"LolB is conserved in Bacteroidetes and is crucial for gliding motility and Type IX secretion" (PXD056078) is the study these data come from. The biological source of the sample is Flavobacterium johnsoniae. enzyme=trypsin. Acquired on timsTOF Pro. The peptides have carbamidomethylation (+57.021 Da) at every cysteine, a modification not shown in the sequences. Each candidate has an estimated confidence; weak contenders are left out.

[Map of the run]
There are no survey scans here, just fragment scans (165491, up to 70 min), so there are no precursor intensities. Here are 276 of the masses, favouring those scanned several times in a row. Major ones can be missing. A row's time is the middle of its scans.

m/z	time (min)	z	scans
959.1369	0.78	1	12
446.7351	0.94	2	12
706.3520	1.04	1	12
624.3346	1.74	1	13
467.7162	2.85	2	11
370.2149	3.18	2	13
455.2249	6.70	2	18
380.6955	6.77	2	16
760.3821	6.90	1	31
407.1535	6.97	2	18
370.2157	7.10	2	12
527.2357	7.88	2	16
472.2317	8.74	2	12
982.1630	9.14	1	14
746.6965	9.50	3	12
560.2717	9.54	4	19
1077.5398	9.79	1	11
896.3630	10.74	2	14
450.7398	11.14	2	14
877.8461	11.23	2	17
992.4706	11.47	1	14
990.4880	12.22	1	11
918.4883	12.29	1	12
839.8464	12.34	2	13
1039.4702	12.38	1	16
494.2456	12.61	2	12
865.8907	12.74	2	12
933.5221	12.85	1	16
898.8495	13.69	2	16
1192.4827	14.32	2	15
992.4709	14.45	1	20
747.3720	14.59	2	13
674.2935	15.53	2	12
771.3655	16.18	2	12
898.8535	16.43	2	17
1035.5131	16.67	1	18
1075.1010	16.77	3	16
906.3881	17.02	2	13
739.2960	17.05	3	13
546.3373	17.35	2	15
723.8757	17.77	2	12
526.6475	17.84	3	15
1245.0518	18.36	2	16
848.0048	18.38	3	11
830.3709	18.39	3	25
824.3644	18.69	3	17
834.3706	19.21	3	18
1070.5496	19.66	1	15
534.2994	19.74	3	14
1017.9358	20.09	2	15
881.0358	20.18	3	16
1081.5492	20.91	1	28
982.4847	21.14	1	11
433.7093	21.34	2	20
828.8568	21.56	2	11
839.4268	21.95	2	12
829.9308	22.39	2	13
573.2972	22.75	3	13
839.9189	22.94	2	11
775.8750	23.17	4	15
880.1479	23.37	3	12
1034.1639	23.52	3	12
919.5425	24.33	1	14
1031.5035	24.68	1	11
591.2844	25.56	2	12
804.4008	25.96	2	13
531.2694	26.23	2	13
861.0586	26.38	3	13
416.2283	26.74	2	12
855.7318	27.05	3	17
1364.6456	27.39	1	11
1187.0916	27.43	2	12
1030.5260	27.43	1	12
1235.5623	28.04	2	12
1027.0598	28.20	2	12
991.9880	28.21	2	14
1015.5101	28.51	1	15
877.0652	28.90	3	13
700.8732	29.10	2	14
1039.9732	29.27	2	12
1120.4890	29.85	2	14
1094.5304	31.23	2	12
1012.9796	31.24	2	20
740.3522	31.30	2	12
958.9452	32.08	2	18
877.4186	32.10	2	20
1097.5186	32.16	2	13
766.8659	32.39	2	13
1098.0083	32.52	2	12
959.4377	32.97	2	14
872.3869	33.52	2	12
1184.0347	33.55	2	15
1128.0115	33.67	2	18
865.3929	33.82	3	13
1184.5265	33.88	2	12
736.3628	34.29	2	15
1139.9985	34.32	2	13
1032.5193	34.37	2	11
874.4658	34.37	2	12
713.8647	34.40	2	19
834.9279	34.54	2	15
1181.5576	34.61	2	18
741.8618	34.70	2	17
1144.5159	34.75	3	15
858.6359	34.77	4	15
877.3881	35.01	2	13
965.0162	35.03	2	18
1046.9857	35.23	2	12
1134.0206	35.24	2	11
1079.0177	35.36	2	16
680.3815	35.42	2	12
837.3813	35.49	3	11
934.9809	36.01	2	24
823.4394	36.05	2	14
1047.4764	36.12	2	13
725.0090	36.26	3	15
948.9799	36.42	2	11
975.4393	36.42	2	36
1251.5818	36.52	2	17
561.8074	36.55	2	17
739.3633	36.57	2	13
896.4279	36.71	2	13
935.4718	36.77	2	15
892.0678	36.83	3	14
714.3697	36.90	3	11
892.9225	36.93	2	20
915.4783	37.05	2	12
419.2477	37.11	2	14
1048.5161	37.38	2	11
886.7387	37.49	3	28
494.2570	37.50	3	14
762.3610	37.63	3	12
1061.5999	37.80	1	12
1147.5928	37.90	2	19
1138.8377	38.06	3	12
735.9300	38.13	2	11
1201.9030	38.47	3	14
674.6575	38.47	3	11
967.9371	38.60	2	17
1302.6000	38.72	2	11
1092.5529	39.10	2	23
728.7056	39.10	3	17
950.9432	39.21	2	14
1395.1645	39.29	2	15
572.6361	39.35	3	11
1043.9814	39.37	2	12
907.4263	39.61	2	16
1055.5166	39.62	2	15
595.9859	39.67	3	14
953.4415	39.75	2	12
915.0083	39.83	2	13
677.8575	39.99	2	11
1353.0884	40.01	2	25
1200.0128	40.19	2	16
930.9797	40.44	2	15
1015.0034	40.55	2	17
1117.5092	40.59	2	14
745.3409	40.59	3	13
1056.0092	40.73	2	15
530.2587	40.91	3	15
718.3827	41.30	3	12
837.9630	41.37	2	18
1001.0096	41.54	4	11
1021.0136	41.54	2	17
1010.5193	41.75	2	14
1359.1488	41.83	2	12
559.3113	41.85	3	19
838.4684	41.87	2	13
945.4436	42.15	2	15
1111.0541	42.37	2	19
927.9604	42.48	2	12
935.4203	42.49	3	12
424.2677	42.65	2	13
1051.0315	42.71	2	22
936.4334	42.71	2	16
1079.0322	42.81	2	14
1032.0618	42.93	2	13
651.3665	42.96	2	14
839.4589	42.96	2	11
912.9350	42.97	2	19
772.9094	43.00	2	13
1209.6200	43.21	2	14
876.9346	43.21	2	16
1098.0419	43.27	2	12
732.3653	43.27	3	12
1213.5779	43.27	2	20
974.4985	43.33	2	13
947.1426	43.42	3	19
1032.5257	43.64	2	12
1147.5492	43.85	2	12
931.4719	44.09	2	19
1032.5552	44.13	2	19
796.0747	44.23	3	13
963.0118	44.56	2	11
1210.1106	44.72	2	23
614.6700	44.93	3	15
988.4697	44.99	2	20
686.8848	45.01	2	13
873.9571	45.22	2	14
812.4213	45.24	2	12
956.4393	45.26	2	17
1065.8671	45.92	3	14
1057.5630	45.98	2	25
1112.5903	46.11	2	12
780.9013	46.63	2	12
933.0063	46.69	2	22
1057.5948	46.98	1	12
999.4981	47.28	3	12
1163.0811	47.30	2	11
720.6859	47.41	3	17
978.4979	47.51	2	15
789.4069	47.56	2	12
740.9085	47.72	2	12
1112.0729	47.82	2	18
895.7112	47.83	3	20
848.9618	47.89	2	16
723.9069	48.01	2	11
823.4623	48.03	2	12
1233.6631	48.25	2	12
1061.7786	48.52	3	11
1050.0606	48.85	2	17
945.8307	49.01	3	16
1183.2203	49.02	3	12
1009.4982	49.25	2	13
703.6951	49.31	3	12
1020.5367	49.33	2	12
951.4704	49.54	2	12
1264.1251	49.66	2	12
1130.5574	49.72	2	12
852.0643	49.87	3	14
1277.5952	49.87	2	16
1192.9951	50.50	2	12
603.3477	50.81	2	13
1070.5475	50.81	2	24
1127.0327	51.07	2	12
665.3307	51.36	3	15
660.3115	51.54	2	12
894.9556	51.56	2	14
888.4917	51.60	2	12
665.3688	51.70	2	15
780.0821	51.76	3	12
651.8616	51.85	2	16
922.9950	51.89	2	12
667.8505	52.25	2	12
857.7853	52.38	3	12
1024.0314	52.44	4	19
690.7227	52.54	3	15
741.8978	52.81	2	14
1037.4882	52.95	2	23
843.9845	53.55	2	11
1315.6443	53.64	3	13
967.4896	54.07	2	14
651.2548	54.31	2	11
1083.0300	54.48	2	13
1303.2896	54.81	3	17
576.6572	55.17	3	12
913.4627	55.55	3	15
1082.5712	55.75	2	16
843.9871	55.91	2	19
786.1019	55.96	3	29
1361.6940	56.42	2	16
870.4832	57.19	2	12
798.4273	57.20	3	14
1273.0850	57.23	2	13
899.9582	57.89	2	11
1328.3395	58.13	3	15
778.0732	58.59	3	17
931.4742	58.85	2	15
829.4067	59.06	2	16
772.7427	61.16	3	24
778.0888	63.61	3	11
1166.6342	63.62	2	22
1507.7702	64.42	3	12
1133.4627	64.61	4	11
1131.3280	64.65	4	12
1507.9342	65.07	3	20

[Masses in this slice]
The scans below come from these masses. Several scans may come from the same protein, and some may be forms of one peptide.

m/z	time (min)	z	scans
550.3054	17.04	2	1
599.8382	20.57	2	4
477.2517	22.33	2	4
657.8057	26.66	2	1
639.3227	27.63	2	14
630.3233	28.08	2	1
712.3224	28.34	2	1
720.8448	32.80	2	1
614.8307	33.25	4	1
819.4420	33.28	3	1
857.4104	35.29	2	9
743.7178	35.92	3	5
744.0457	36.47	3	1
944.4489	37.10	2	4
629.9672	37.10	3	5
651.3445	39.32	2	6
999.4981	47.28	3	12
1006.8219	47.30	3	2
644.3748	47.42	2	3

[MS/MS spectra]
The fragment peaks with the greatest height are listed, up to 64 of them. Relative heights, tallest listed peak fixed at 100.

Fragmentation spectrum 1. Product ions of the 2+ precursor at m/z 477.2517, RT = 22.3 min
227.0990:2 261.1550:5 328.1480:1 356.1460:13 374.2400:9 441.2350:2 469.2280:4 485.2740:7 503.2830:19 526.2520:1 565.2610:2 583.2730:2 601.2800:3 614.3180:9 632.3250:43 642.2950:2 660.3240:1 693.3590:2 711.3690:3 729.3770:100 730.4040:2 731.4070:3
Leading candidate: no reliable match

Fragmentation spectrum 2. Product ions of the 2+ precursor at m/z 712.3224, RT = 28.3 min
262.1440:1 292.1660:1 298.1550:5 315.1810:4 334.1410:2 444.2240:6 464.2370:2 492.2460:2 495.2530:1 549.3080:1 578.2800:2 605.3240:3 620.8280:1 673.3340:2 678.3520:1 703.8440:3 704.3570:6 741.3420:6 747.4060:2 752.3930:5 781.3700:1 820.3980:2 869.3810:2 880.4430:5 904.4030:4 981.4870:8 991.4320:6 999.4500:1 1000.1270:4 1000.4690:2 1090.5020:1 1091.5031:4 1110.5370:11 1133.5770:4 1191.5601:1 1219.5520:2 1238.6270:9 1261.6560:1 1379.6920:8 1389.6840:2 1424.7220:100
Leading candidate: GFEVSYYNSETK - 0.90
Protein: SusC-like TonB-dependent receptor (Fjoh_4559, A5FB67)
Fragment assignments:
b3	334.1410
y4	464.2370
y5	578.2800
y6	741.3420
y7	904.4030
y8	991.4320
y9	1090.5020
y10	1219.5520

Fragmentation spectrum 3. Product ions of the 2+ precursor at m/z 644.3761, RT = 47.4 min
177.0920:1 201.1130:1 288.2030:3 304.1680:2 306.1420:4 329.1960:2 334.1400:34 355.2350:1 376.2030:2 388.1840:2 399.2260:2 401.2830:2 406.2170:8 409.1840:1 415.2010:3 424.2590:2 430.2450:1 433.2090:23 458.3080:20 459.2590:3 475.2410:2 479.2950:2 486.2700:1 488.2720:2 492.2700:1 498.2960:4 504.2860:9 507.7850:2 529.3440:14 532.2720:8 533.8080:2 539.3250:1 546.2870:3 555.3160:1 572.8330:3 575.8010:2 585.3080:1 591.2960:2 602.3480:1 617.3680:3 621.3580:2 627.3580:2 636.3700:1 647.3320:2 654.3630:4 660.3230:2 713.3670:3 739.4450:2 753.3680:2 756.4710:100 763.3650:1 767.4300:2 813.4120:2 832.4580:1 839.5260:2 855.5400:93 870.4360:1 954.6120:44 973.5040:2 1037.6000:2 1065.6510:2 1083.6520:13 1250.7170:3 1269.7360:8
Leading candidate: GFEVVLNAGIIR - 0.99
Protein: SusC-like TonB-dependent receptor (Fjoh_4559, A5FB67)
Fragment assignments:
y2	288.2030
a3	306.1420
b3	334.1400
int(AGII)	355.2350
y3	401.2830
b4-H2O	415.2010
b4	433.2090
y4	458.3080
y5	529.3440
b5	532.2720
b6-H2O	627.3580
y7-NH3	739.4450
y7	756.4710
b8-NH3	813.4120
y8	855.5400
b9-NH3	870.4360
y9	954.6120
y10-H2O	1065.6510
y10	1083.6520

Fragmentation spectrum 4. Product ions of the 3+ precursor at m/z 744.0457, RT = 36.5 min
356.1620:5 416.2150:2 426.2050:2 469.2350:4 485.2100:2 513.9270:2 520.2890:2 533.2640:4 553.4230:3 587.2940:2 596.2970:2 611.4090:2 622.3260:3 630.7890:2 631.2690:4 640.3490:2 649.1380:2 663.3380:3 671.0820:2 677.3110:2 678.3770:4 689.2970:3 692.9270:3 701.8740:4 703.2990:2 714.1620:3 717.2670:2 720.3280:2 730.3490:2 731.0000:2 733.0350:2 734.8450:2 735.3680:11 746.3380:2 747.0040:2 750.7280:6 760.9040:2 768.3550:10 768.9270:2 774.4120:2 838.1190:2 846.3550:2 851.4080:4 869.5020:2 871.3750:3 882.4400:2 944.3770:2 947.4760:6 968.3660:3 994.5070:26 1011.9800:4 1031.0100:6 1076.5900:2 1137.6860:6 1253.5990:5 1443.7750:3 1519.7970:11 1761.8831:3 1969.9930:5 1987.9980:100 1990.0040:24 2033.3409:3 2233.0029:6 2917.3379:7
Leading candidate: unidentified

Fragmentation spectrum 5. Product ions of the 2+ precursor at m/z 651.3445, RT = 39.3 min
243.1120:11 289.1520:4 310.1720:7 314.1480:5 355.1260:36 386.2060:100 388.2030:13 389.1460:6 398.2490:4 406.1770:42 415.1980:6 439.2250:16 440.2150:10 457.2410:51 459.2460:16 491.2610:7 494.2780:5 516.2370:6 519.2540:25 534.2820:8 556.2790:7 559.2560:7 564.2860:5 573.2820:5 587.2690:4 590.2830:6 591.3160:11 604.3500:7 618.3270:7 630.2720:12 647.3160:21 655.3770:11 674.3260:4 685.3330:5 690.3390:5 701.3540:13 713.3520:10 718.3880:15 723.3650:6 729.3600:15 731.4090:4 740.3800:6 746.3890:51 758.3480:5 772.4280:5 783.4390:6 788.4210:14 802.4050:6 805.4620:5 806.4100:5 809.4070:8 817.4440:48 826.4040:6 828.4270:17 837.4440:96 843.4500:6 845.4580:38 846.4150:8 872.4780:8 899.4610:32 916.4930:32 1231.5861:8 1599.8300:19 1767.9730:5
Leading candidate: NQYLQVVAPVGN - 0.99
Protein: SusC-like TonB-dependent receptor (Fjoh_4559, A5FB67)
Fragment assignments:
b2	243.1120
y3	289.1520
y4	386.2060
b3-NH3	389.1460
b3	406.1770
y5-NH3	440.2150
y5	457.2410
a4	491.2610
b4	519.2540
b5	647.3160
y7	655.3770
a6	718.3880
b6-NH3	729.3600
b6	746.3890
y8	783.4390
b7-NH3	828.4270
b7	845.4580
b8-NH3	899.4610
b8	916.4930

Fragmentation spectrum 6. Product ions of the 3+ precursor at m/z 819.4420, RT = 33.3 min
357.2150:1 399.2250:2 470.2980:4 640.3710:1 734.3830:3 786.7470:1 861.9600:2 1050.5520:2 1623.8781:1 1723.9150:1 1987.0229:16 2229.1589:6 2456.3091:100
Leading candidate: VKEIPEELGGKVNLTDPGVNGYK - 0.60
Protein: SusC-like TonB-dependent receptor (Fjoh_4559, A5FB67), if the peptide is right
Fragment assignments:
b3	357.2150
b4	470.2980
b12²⁺	640.3710
y7	734.3830
b16²⁺	861.9600
y20²⁺	1050.5520
y19	1987.0229
y21	2229.1589
prec	2456.3091

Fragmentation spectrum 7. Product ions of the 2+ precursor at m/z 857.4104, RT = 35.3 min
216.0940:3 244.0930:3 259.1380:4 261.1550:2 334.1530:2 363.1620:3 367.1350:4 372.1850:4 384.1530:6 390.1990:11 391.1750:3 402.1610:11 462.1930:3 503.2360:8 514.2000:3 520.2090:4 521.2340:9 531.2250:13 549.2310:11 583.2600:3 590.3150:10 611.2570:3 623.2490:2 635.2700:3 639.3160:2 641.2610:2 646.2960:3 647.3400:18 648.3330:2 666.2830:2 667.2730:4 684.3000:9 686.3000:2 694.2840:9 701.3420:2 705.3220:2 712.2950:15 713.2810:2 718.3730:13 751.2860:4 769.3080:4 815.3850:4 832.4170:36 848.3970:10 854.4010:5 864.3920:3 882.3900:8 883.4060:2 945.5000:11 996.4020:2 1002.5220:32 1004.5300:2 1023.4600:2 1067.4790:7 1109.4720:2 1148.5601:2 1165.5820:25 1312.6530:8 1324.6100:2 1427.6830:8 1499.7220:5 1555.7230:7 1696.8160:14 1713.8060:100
Leading candidate: SAGADFYGINAGSIENK - 0.99
Protein: SusC-like TonB-dependent receptor (Fjoh_4559, A5FB67)
Fragment assignments:
b3	216.0940
int(EN)	244.0930
y2	261.1550
y3-H2O	372.1850
b5-H2O	384.1530
y3	390.1990
b5	402.1610
a6	521.2340
b6-H2O	531.2250
b6	549.2310
y5	590.3150
y6	647.3400
a7	684.3000
b7-H2O	694.2840
y7-NH3	701.3420
b7	712.2950
y7	718.3730
b8	769.3080
y8-NH3	815.3850
y8	832.4170
prec-H2O²⁺	848.3970
a9	854.4010
b9-H2O	864.3920
b9	882.3900
y9	945.5000
y10	1002.5220
b11	1067.4790
y11-NH3	1148.5601
y11	1165.5820
y12	1312.6530
b14	1324.6100
y13	1427.6830
y15	1555.7230
prec	1713.8060

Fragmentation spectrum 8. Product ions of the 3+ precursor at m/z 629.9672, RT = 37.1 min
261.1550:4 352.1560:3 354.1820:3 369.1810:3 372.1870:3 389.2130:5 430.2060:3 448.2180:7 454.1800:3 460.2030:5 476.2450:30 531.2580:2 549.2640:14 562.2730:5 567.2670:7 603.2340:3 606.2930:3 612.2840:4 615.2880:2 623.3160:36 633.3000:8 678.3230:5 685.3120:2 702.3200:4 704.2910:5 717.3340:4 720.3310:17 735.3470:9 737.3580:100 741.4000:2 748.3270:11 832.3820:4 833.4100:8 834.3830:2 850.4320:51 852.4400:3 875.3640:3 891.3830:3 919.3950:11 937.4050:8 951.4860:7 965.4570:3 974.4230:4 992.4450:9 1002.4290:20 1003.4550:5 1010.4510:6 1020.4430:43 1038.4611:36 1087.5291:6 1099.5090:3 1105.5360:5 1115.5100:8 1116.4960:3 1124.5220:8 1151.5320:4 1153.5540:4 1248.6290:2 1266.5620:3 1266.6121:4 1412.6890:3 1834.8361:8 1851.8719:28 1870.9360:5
Leading candidate: GDKFTWDSTINFSQNK - 0.99
Protein: SusC-like TonB-dependent receptor (Fjoh_4559, A5FB67)
Fragment assignments:
y2	261.1550
y6²⁺	369.1810
y3-NH3	372.1870
y3	389.2130
b4-H2O	430.2060
b4	448.2180
b8-H2O²⁺	460.2030
y4	476.2450
b5-H2O	531.2580
b5	549.2640
b10-H2O²⁺	567.2670
y5-NH3	606.2930
y5	623.3160
b11²⁺	633.3000
b6-H2O	717.3340
y6-NH3	720.3310
b6	735.3470
y6	737.3580
y7-NH3	833.4100
y7	850.4320
b8-H2O	919.3950
b8	937.4050
y8	951.4860
a9	1010.4510
b9-H2O	1020.4430
b9	1038.4611
b10	1151.5320
y10	1153.5540

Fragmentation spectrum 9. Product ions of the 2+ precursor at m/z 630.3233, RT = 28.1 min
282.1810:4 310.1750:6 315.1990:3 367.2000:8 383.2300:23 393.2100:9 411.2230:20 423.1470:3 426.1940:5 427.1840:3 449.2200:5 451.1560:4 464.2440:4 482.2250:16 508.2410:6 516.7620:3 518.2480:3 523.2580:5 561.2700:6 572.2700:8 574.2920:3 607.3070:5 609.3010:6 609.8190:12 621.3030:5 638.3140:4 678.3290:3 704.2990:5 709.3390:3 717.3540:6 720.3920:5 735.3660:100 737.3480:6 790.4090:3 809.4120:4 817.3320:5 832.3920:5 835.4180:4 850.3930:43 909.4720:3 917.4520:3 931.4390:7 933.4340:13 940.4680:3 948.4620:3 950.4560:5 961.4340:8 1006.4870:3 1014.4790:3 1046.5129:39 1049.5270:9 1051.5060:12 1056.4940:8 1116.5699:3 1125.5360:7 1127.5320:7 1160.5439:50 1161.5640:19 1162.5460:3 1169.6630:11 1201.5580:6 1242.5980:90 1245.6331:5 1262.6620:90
Leading candidate: not identified

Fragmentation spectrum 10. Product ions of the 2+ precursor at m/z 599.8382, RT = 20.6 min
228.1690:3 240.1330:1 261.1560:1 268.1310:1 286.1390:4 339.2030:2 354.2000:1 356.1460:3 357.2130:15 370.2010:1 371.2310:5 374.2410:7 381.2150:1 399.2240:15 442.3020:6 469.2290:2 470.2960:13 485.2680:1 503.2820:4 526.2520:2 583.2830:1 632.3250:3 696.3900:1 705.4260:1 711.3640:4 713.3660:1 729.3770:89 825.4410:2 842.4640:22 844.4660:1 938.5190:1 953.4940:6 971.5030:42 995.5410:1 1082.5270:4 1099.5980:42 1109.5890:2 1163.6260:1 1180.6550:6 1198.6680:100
Leading candidate: VKEIPEELGGK - 0.99
Protein: SusC-like TonB-dependent receptor (Fjoh_4559, A5FB67)
Fragment assignments:
b2	228.1690
y3	261.1560
b3-H2O	339.2030
int(PEE)	356.1460
b3	357.2130
int(KEI)	371.2310
y4	374.2410
a4	442.3020
int(EIPE)	469.2290
b4	470.2960
y5-H2O	485.2680
y5	503.2820
int(PEELG)	526.2520
y6	632.3250
b6	696.3900
y7-H2O	711.3640
y7	729.3770
b7	825.4410
y8	842.4640
b8	938.5190
y9-H2O	953.4940
y9	971.5030
b9	995.5410
y10	1099.5980
prec	1198.6680

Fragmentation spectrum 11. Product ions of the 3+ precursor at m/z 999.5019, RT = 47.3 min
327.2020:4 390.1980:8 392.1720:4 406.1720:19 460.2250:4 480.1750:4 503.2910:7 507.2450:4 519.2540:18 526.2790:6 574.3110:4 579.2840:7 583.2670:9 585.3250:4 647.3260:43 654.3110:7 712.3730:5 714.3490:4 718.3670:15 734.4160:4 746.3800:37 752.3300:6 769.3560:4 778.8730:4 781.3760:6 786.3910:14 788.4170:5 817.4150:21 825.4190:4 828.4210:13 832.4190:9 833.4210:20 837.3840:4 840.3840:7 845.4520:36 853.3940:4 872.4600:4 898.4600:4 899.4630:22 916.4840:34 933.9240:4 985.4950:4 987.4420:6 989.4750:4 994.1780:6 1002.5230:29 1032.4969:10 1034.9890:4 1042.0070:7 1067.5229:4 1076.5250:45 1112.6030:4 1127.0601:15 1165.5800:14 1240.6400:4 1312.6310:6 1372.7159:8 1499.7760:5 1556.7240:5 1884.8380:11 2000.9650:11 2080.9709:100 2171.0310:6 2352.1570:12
Against scan 7, this peptide measures about 1282.68 Da heavier. Shared peaks include that scan's y3, y7, y8, y10, y11 and y12.
Leading candidate: NQYLQVVAPVGNSAGADFYGINAGSIENK - 0.99
Protein: SusC-like TonB-dependent receptor (Fjoh_4559, A5FB67)
Fragment assignments:
int(QVV)	327.2020
y3	390.1980
b3	406.1720
y4	503.2910
b4	519.2540
b5	647.3260
y13²⁺	714.3490
y7	718.3670
b6	746.3800
y15-H2O²⁺	769.3560
b7-NH3	828.4210
y8	832.4190
b7	845.4520
b8-NH3	899.4630
b8	916.4840
y19-H2O²⁺	933.9240
y10-NH3	985.4950
y10	1002.5230
y21-NH3²⁺	1032.4969
y22-H2O²⁺	1067.5229
y22²⁺	1076.5250
b10	1112.6030
y11	1165.5800
y12	1312.6310
y19	1884.8380
y21	2080.9709

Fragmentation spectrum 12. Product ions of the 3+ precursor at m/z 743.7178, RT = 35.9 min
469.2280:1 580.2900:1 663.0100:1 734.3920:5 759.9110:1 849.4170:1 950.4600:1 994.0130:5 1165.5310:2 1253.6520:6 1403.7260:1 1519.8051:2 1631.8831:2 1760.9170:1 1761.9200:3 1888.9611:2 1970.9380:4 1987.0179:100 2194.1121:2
Leading candidate: EIPEELGGKVNLTDPGVNGYK - 0.90
Protein: SusC-like TonB-dependent receptor (Fjoh_4559, A5FB67)
Fragment assignments:
b4	469.2280
y11-H2O²⁺	580.2900
y19³⁺	663.0100
y7	734.3920
y15²⁺	759.9110
y8	849.4170
y9	950.4600
y19²⁺	994.0130
y16	1631.8831
y17	1760.9170
y19	1987.0179

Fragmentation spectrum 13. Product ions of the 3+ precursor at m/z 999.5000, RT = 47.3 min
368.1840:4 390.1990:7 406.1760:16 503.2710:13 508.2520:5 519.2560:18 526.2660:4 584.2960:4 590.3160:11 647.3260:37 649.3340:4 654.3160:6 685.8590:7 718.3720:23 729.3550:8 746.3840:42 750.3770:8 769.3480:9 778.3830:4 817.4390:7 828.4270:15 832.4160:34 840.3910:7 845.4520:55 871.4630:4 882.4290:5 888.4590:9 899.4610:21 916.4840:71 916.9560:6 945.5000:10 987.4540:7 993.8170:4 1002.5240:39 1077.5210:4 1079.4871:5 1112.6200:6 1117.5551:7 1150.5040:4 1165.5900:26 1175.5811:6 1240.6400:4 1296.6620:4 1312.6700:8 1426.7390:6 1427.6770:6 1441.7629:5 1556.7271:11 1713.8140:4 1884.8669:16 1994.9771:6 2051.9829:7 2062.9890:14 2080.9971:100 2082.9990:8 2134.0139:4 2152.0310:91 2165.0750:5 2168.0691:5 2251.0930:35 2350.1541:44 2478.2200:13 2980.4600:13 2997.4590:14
The same precursor as scan 11 and at about the same time. Shared peaks include scan 11's b10, y3, y7, y8, y10, y11, y19 and y21.
Leading candidate: NQYLQVVAPVGNSAGADFYGINAGSIENK - 0.99
Protein: SusC-like TonB-dependent receptor (Fjoh_4559, A5FB67)
Fragment assignments:
y3	390.1990
b3	406.1760
b4	519.2560
int(PVGNSA)	526.2660
y5	590.3160
b5	647.3260
y7	718.3720
b6-NH3	729.3550
b6	746.3840
y15²⁺	778.3830
b7-NH3	828.4270
y8	832.4160
b7	845.4520
b8-NH3	899.4610
b8	916.4840
y9	945.5000
prec-NH3³⁺	993.8170
y10	1002.5240
b10	1112.6200
y23-NH3²⁺	1117.5551
y11	1165.5900
y24²⁺	1175.5811
y12	1312.6700
y13	1427.6770
b14	1441.7629
y17	1713.8140
y19	1884.8669
b19	1994.9771
b20	2051.9829
y21-H2O	2062.9890
y21	2080.9971
y22-H2O	2134.0139
y22	2152.0310
b21	2165.0750
y23	2251.0930
b23	2350.1541
y25	2478.2200

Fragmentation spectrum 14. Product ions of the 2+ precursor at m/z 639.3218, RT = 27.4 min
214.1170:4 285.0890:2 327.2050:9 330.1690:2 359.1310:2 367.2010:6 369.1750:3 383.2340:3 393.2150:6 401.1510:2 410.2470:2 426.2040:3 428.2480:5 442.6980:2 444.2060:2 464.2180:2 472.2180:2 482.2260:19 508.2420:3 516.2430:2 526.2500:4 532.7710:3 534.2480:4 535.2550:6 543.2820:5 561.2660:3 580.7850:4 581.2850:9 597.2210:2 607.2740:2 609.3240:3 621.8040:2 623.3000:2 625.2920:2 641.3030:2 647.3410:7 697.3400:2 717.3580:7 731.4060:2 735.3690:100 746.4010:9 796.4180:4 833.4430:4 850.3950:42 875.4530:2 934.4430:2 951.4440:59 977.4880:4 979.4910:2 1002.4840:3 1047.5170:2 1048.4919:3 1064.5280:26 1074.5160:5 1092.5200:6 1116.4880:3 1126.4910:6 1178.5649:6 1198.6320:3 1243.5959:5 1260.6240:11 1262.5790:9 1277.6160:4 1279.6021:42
Leading candidate: VNLTDPGVN(deam)GYK - 0.99
Protein: SusC-like TonB-dependent receptor (Fjoh_4559, A5FB67)
Fragment assignments:
b2	214.1170
b3	327.2050
int(LTD)	330.1690
y3	367.2010
int(DPGV)	369.1750
b4-H2O	410.2470
b4	428.2480
y4-H2O	464.2180
y4	482.2260
b5-NH3	526.2500
y10²⁺	532.7710
b5	543.2820
y11-H2O²⁺	580.7850
y5	581.2850
b6-NH3	623.3000
b7	697.3400
y7	735.3690
b8	796.4180
y8	850.3950
y9	951.4440
y10-NH3	1047.5170
y10	1064.5280
y11	1178.5649

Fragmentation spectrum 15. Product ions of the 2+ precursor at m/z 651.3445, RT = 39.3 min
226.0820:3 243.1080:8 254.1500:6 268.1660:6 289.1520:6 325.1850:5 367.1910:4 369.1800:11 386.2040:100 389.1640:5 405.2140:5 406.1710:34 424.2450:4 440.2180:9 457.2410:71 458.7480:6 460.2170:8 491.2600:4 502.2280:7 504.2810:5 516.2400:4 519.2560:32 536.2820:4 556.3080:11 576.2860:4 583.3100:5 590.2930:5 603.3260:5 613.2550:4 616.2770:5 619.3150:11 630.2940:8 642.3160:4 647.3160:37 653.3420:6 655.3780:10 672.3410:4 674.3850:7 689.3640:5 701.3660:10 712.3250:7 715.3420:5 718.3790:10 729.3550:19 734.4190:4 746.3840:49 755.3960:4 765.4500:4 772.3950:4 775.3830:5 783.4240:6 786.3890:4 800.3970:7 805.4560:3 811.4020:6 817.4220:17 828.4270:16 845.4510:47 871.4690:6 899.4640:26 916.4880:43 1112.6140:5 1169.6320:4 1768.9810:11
The same precursor as scan 5 and at about the same time. Recurring here: that scan's b5, b6, b7, b8, y3, y4, y5 and y7.
Leading candidate: NQYLQVVAPVGN - 0.99
Protein: SusC-like TonB-dependent receptor (Fjoh_4559, A5FB67)
Fragment assignments:
b2-NH3	226.0820
b2	243.1080
int(PVG)	254.1500
int(VAP)	268.1660
y3	289.1520
int(APVG)	325.1850
y4-NH3	369.1800
y4	386.2040
int(QYL)	405.2140
b3	406.1710
y5-NH3	440.2180
y5	457.2410
a4	491.2600
b4-NH3	502.2280
int(YLQV)	504.2810
b4	519.2560
y6	556.3080
b5-NH3	630.2940
b5	647.3160
y7	655.3780
b6-NH3	729.3550
b6	746.3840
b7-NH3	828.4270
b7	845.4510
b8-NH3	899.4640
b8	916.4880
b10	1112.6140
b11	1169.6320

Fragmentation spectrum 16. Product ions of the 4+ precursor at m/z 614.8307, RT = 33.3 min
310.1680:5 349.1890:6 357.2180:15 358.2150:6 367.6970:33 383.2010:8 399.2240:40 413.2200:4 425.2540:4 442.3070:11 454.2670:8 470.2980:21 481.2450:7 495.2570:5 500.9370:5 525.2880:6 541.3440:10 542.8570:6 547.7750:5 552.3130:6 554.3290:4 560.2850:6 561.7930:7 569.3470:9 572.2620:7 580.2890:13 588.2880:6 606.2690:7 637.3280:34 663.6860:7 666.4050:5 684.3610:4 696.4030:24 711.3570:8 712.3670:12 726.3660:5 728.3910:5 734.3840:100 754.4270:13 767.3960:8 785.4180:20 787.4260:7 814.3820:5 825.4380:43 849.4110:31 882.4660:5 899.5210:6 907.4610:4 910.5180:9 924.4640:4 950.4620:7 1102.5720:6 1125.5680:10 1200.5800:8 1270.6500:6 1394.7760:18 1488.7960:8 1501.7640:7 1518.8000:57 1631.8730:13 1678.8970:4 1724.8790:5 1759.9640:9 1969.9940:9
Against scan 12, the neutral mass is about 227.16 Da heavier. Shared peaks include that scan's y7, y8, y9 and y16. Moved by the same mass: scan 12's b4 to 696.4030 (b6 here).
Leading candidate: VKEIPEELGGKVNLTDPGVNGYK - 0.90
Protein: SusC-like TonB-dependent receptor (Fjoh_4559, A5FB67)
Fragment assignments:
y3-H2O	349.1890
b3	357.2180
y7²⁺	367.6970
b7²⁺	413.2200
a4	442.3070
b4	470.2980
y4	481.2450
y11-H2O²⁺	580.2890
y6	637.3280
b6	696.4030
y7	734.3840
b7	825.4380
y8	849.4110
y9	950.4620
y15-NH3	1501.7640
y15	1518.8000
y16	1631.8730
y19-NH3	1969.9940

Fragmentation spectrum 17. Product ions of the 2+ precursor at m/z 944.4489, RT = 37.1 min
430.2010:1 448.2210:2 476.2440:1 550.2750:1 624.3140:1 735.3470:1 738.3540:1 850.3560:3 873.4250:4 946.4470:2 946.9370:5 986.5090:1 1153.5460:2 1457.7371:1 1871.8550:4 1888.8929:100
The same neutral mass as scan 8, in a different charge state and at about the same time. The peaks in common include that scan's b4, b6, y4 and y10.
Leading candidate: GDKFTWDSTINFSQNK - 0.90
Protein: SusC-like TonB-dependent receptor (Fjoh_4559, A5FB67)
Fragment assignments:
b4-H2O	430.2010
b4	448.2210
y4	476.2440
b6	735.3470
b7	850.3560
y10	1153.5460

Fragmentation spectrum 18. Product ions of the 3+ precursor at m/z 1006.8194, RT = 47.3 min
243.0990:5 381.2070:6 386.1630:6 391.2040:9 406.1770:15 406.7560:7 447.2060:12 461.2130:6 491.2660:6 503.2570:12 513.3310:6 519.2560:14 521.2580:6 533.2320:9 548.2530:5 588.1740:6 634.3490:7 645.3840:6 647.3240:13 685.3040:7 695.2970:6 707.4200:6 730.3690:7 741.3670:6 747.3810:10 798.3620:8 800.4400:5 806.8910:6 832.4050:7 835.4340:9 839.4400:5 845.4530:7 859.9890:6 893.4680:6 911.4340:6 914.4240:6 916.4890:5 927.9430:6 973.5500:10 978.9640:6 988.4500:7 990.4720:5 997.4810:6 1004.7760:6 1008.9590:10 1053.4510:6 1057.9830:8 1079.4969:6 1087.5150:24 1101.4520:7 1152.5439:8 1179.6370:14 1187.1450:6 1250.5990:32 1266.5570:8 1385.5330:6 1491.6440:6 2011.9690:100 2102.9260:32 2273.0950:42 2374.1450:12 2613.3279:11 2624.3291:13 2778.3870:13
Leading candidate: NQYLQVVAPVGNSAGADFYGINAGSIENK and a sodium ion in place of a proton (+21.982 Da), position not fixed by the fragments - 0.40
Protein: SusC-like TonB-dependent receptor (Fjoh_4559, A5FB67), if the peptide is right
Fragment assignments:
b3	406.1770
a4	491.2660
b4	519.2560
b5	647.3240
y8	832.4050
b7	845.4530
b8	916.4890
y22²⁺	1087.5150
y25²⁺	1250.5990
y23	2273.0950
y26	2613.3279

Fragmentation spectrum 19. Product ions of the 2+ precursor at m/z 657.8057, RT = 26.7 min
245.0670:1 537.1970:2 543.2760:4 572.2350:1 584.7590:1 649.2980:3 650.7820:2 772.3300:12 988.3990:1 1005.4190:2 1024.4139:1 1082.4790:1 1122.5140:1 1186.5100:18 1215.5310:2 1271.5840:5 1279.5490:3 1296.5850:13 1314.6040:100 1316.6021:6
Leading candidate: none found

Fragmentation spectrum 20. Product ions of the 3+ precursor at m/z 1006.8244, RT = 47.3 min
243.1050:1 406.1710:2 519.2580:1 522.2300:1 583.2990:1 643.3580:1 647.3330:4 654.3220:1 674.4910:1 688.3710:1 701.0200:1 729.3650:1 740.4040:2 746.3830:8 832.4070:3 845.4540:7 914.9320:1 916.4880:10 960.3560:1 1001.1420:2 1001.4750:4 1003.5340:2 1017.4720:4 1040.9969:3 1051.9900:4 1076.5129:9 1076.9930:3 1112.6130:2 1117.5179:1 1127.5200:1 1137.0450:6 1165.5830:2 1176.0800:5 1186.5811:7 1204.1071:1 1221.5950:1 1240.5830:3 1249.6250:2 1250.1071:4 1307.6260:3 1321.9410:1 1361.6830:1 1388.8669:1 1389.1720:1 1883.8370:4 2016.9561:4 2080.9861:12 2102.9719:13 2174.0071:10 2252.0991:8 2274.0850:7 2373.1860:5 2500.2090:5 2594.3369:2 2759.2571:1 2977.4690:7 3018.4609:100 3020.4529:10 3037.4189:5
Leading candidate: NQYLQVVAPVGNSAGADFYGINAGSIENK, carrying a sodium ion in place of a proton (+21.982 Da) at an undetermined site - 0.40
Protein: SusC-like TonB-dependent receptor (Fjoh_4559, A5FB67), if the peptide is right
Fragment assignments:
b2	243.1050
b3	406.1710
b4	519.2580
y11²⁺	583.2990
y6	647.3330
b6-NH3	729.3650
b6	746.3830
y8	832.4070
b7	845.4540
b8	916.4880
prec-NH3³⁺	1001.1420
prec-NH3³⁺ M+1	1001.4750
y21²⁺	1051.9900
b10	1112.6130
y23²⁺	1137.0450
y11	1165.5830
y24²⁺	1186.5811
b19	2016.9561
y21	2102.9719
y22	2174.0071
y25	2500.2090
prec	3018.4609

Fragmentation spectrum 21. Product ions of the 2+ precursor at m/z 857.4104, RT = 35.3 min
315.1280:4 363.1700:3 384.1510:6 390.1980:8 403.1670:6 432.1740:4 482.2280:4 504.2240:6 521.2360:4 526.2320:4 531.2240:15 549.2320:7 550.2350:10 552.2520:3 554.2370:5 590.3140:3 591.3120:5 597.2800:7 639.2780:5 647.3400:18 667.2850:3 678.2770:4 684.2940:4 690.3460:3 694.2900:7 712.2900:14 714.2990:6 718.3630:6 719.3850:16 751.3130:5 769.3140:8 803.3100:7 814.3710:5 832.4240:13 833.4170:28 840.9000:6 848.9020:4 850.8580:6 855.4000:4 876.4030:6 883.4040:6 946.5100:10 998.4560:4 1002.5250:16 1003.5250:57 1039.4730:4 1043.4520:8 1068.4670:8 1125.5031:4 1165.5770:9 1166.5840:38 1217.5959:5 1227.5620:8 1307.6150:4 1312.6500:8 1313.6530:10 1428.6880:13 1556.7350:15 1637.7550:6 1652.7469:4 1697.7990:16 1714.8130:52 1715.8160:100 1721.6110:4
The same precursor as scan 7 and at about the same time. Shared peaks include that scan's y3, y5, y6, y7, y8, y10, y11 and y12.
Leading candidate: SAGADFYGINAGSIENK - 0.99
Protein: SusC-like TonB-dependent receptor (Fjoh_4559, A5FB67)
Fragment assignments:
int(AGAD)	315.1280
b5-H2O	384.1510
y3	390.1980
a6	521.2360
b6-H2O	531.2240
b6	549.2320
y5	590.3140
y6	647.3400
a7	684.2940
b7-H2O	694.2900
b7	712.2900
y7	718.3630
b8-H2O	751.3130
b8	769.3140
y8	832.4240
prec-NH3²⁺	848.9020
y10	1002.5250
y11	1165.5770
b14-NH3	1307.6150
y12	1312.6500
y12 M+1	1313.6530

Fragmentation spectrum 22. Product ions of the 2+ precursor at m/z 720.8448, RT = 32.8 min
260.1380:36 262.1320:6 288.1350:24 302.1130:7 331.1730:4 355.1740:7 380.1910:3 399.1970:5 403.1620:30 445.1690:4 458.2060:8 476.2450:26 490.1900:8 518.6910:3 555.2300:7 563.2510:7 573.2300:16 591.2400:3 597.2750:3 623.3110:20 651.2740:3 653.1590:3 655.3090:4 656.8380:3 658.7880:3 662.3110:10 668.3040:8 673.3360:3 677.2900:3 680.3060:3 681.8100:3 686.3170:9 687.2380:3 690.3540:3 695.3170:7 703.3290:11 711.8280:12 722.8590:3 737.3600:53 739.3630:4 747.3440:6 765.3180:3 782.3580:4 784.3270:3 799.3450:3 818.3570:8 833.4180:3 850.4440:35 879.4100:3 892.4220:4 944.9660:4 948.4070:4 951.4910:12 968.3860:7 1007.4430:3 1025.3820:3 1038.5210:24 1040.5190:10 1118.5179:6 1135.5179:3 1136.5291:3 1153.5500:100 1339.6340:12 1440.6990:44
Against scan 8, this peptide measures about 447.20 Da lighter. Recurring here: that scan's y4, y5, y6, y7, y8 and y10. Moved by the same mass: that scan's b6 to 288.1350 (b2 here), b8 to 490.1900 (b4 here).
Leading candidate: TWDSTINFSQNK - 0.99
Protein: SusC-like TonB-dependent receptor (Fjoh_4559, A5FB67)
Fragment assignments:
a2	260.1380
b2	288.1350
int(WD)	302.1130
b3	403.1620
y4	476.2450
b4	490.1900
a5	563.2510
b5-H2O	573.2300
b5	591.2400
y5	623.3110
b6-H2O	686.3170
prec-H2O²⁺	711.8280
y6	737.3600
y7-NH3	833.4180
y7	850.4440
b8-NH3	948.4070
y8	951.4910
y9	1038.5210
y10-NH3	1136.5291
y10	1153.5500
y11	1339.6340

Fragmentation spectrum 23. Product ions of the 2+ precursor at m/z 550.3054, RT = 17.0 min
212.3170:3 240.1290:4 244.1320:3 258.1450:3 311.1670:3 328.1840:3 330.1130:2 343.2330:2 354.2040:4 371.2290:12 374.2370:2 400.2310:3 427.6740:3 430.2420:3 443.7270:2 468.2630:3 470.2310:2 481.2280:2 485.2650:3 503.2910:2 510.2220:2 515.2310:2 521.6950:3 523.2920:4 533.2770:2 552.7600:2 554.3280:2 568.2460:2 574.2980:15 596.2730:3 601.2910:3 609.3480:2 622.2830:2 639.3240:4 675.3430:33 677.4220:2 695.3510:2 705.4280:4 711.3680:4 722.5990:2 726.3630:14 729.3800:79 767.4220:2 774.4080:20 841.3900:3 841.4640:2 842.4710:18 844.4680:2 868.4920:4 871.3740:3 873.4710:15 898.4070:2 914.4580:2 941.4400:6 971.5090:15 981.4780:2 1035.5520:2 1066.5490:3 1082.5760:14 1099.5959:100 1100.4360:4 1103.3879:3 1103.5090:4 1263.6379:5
Against scan 10, this peptide measures about 99.07 Da lighter. Recurring here: scan 10's y4, y5, y7, y8 and y9. Shifted by that mass: that scan's b3 to 258.1450 (b2 here), b4 to 371.2290 (b3 here), b7 to 726.3630 (b6 here).
Leading candidate: KEIPEELGGK - 0.99
Protein: SusC-like TonB-dependent receptor (Fjoh_4559, A5FB67)
Fragment assignments:
y3-NH3	244.1320
b2	258.1450
a3	343.2330
b3-NH3	354.2040
b3	371.2290
y4	374.2370
y5-H2O	485.2650
y5	503.2910
y7-H2O	711.3680
b6	726.3630
y7	729.3800
y8	842.4710
y9	971.5090
prec	1099.5959

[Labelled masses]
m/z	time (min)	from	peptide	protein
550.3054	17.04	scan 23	KEIPEELGGK	SusC-like TonB-dependent receptor (A5FB67)
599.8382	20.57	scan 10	VKEIPEELGGK	SusC-like TonB-dependent receptor (A5FB67)
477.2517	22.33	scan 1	unknown	-
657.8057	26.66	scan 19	unknown	-
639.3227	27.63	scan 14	VNLTDPGVN(deam)GYK	SusC-like TonB-dependent receptor (A5FB67)
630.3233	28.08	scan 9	unknown	-
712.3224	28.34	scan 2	GFEVSYYNSETK	SusC-like TonB-dependent receptor (A5FB67)
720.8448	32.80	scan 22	TWDSTINFSQNK	SusC-like TonB-dependent receptor (A5FB67)
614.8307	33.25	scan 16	VKEIPEELGGKVNLTDPGVNGYK	SusC-like TonB-dependent receptor (A5FB67)
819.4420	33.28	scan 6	VKEIPEELGGKVNLTDPGVNGYK (uncertain)	SusC-like TonB-dependent receptor (A5FB67), if the peptide is right
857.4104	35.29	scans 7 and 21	SAGADFYGINAGSIENK	SusC-like TonB-dependent receptor (A5FB67)
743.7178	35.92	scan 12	EIPEELGGKVNLTDPGVNGYK	SusC-like TonB-dependent receptor (A5FB67)
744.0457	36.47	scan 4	unknown	-
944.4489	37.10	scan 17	GDKFTWDSTINFSQNK	SusC-like TonB-dependent receptor (A5FB67)
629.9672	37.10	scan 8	GDKFTWDSTINFSQNK	SusC-like TonB-dependent receptor (A5FB67)
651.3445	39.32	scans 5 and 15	NQYLQVVAPVGN	SusC-like TonB-dependent receptor (A5FB67)
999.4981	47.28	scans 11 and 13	NQYLQVVAPVGNSAGADFYGINAGSIENK	SusC-like TonB-dependent receptor (A5FB67)
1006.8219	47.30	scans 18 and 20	NQYLQVVAPVGNSAGADFYGINAGSIENK, carrying a sodium ion in place of a proton (+21.982 Da) at an undetermined site (only a guess)	SusC-like TonB-dependent receptor (A5FB67), if the peptide is right
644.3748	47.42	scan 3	GFEVVLNAGIIR	SusC-like TonB-dependent receptor (A5FB67)

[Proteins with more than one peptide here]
- Scans 2, 3, 5, 7, 8, 10, 11, 12, 13, 14, 15, 16, 17, 21, 22 and 23: 12 peptides of SusC-like TonB-dependent receptor (Fjoh_4559, A5FB67). These scans cover residues 701-769 and 772-794 of its 1010 residues. Scans 6, 18 and 20 may belong here too.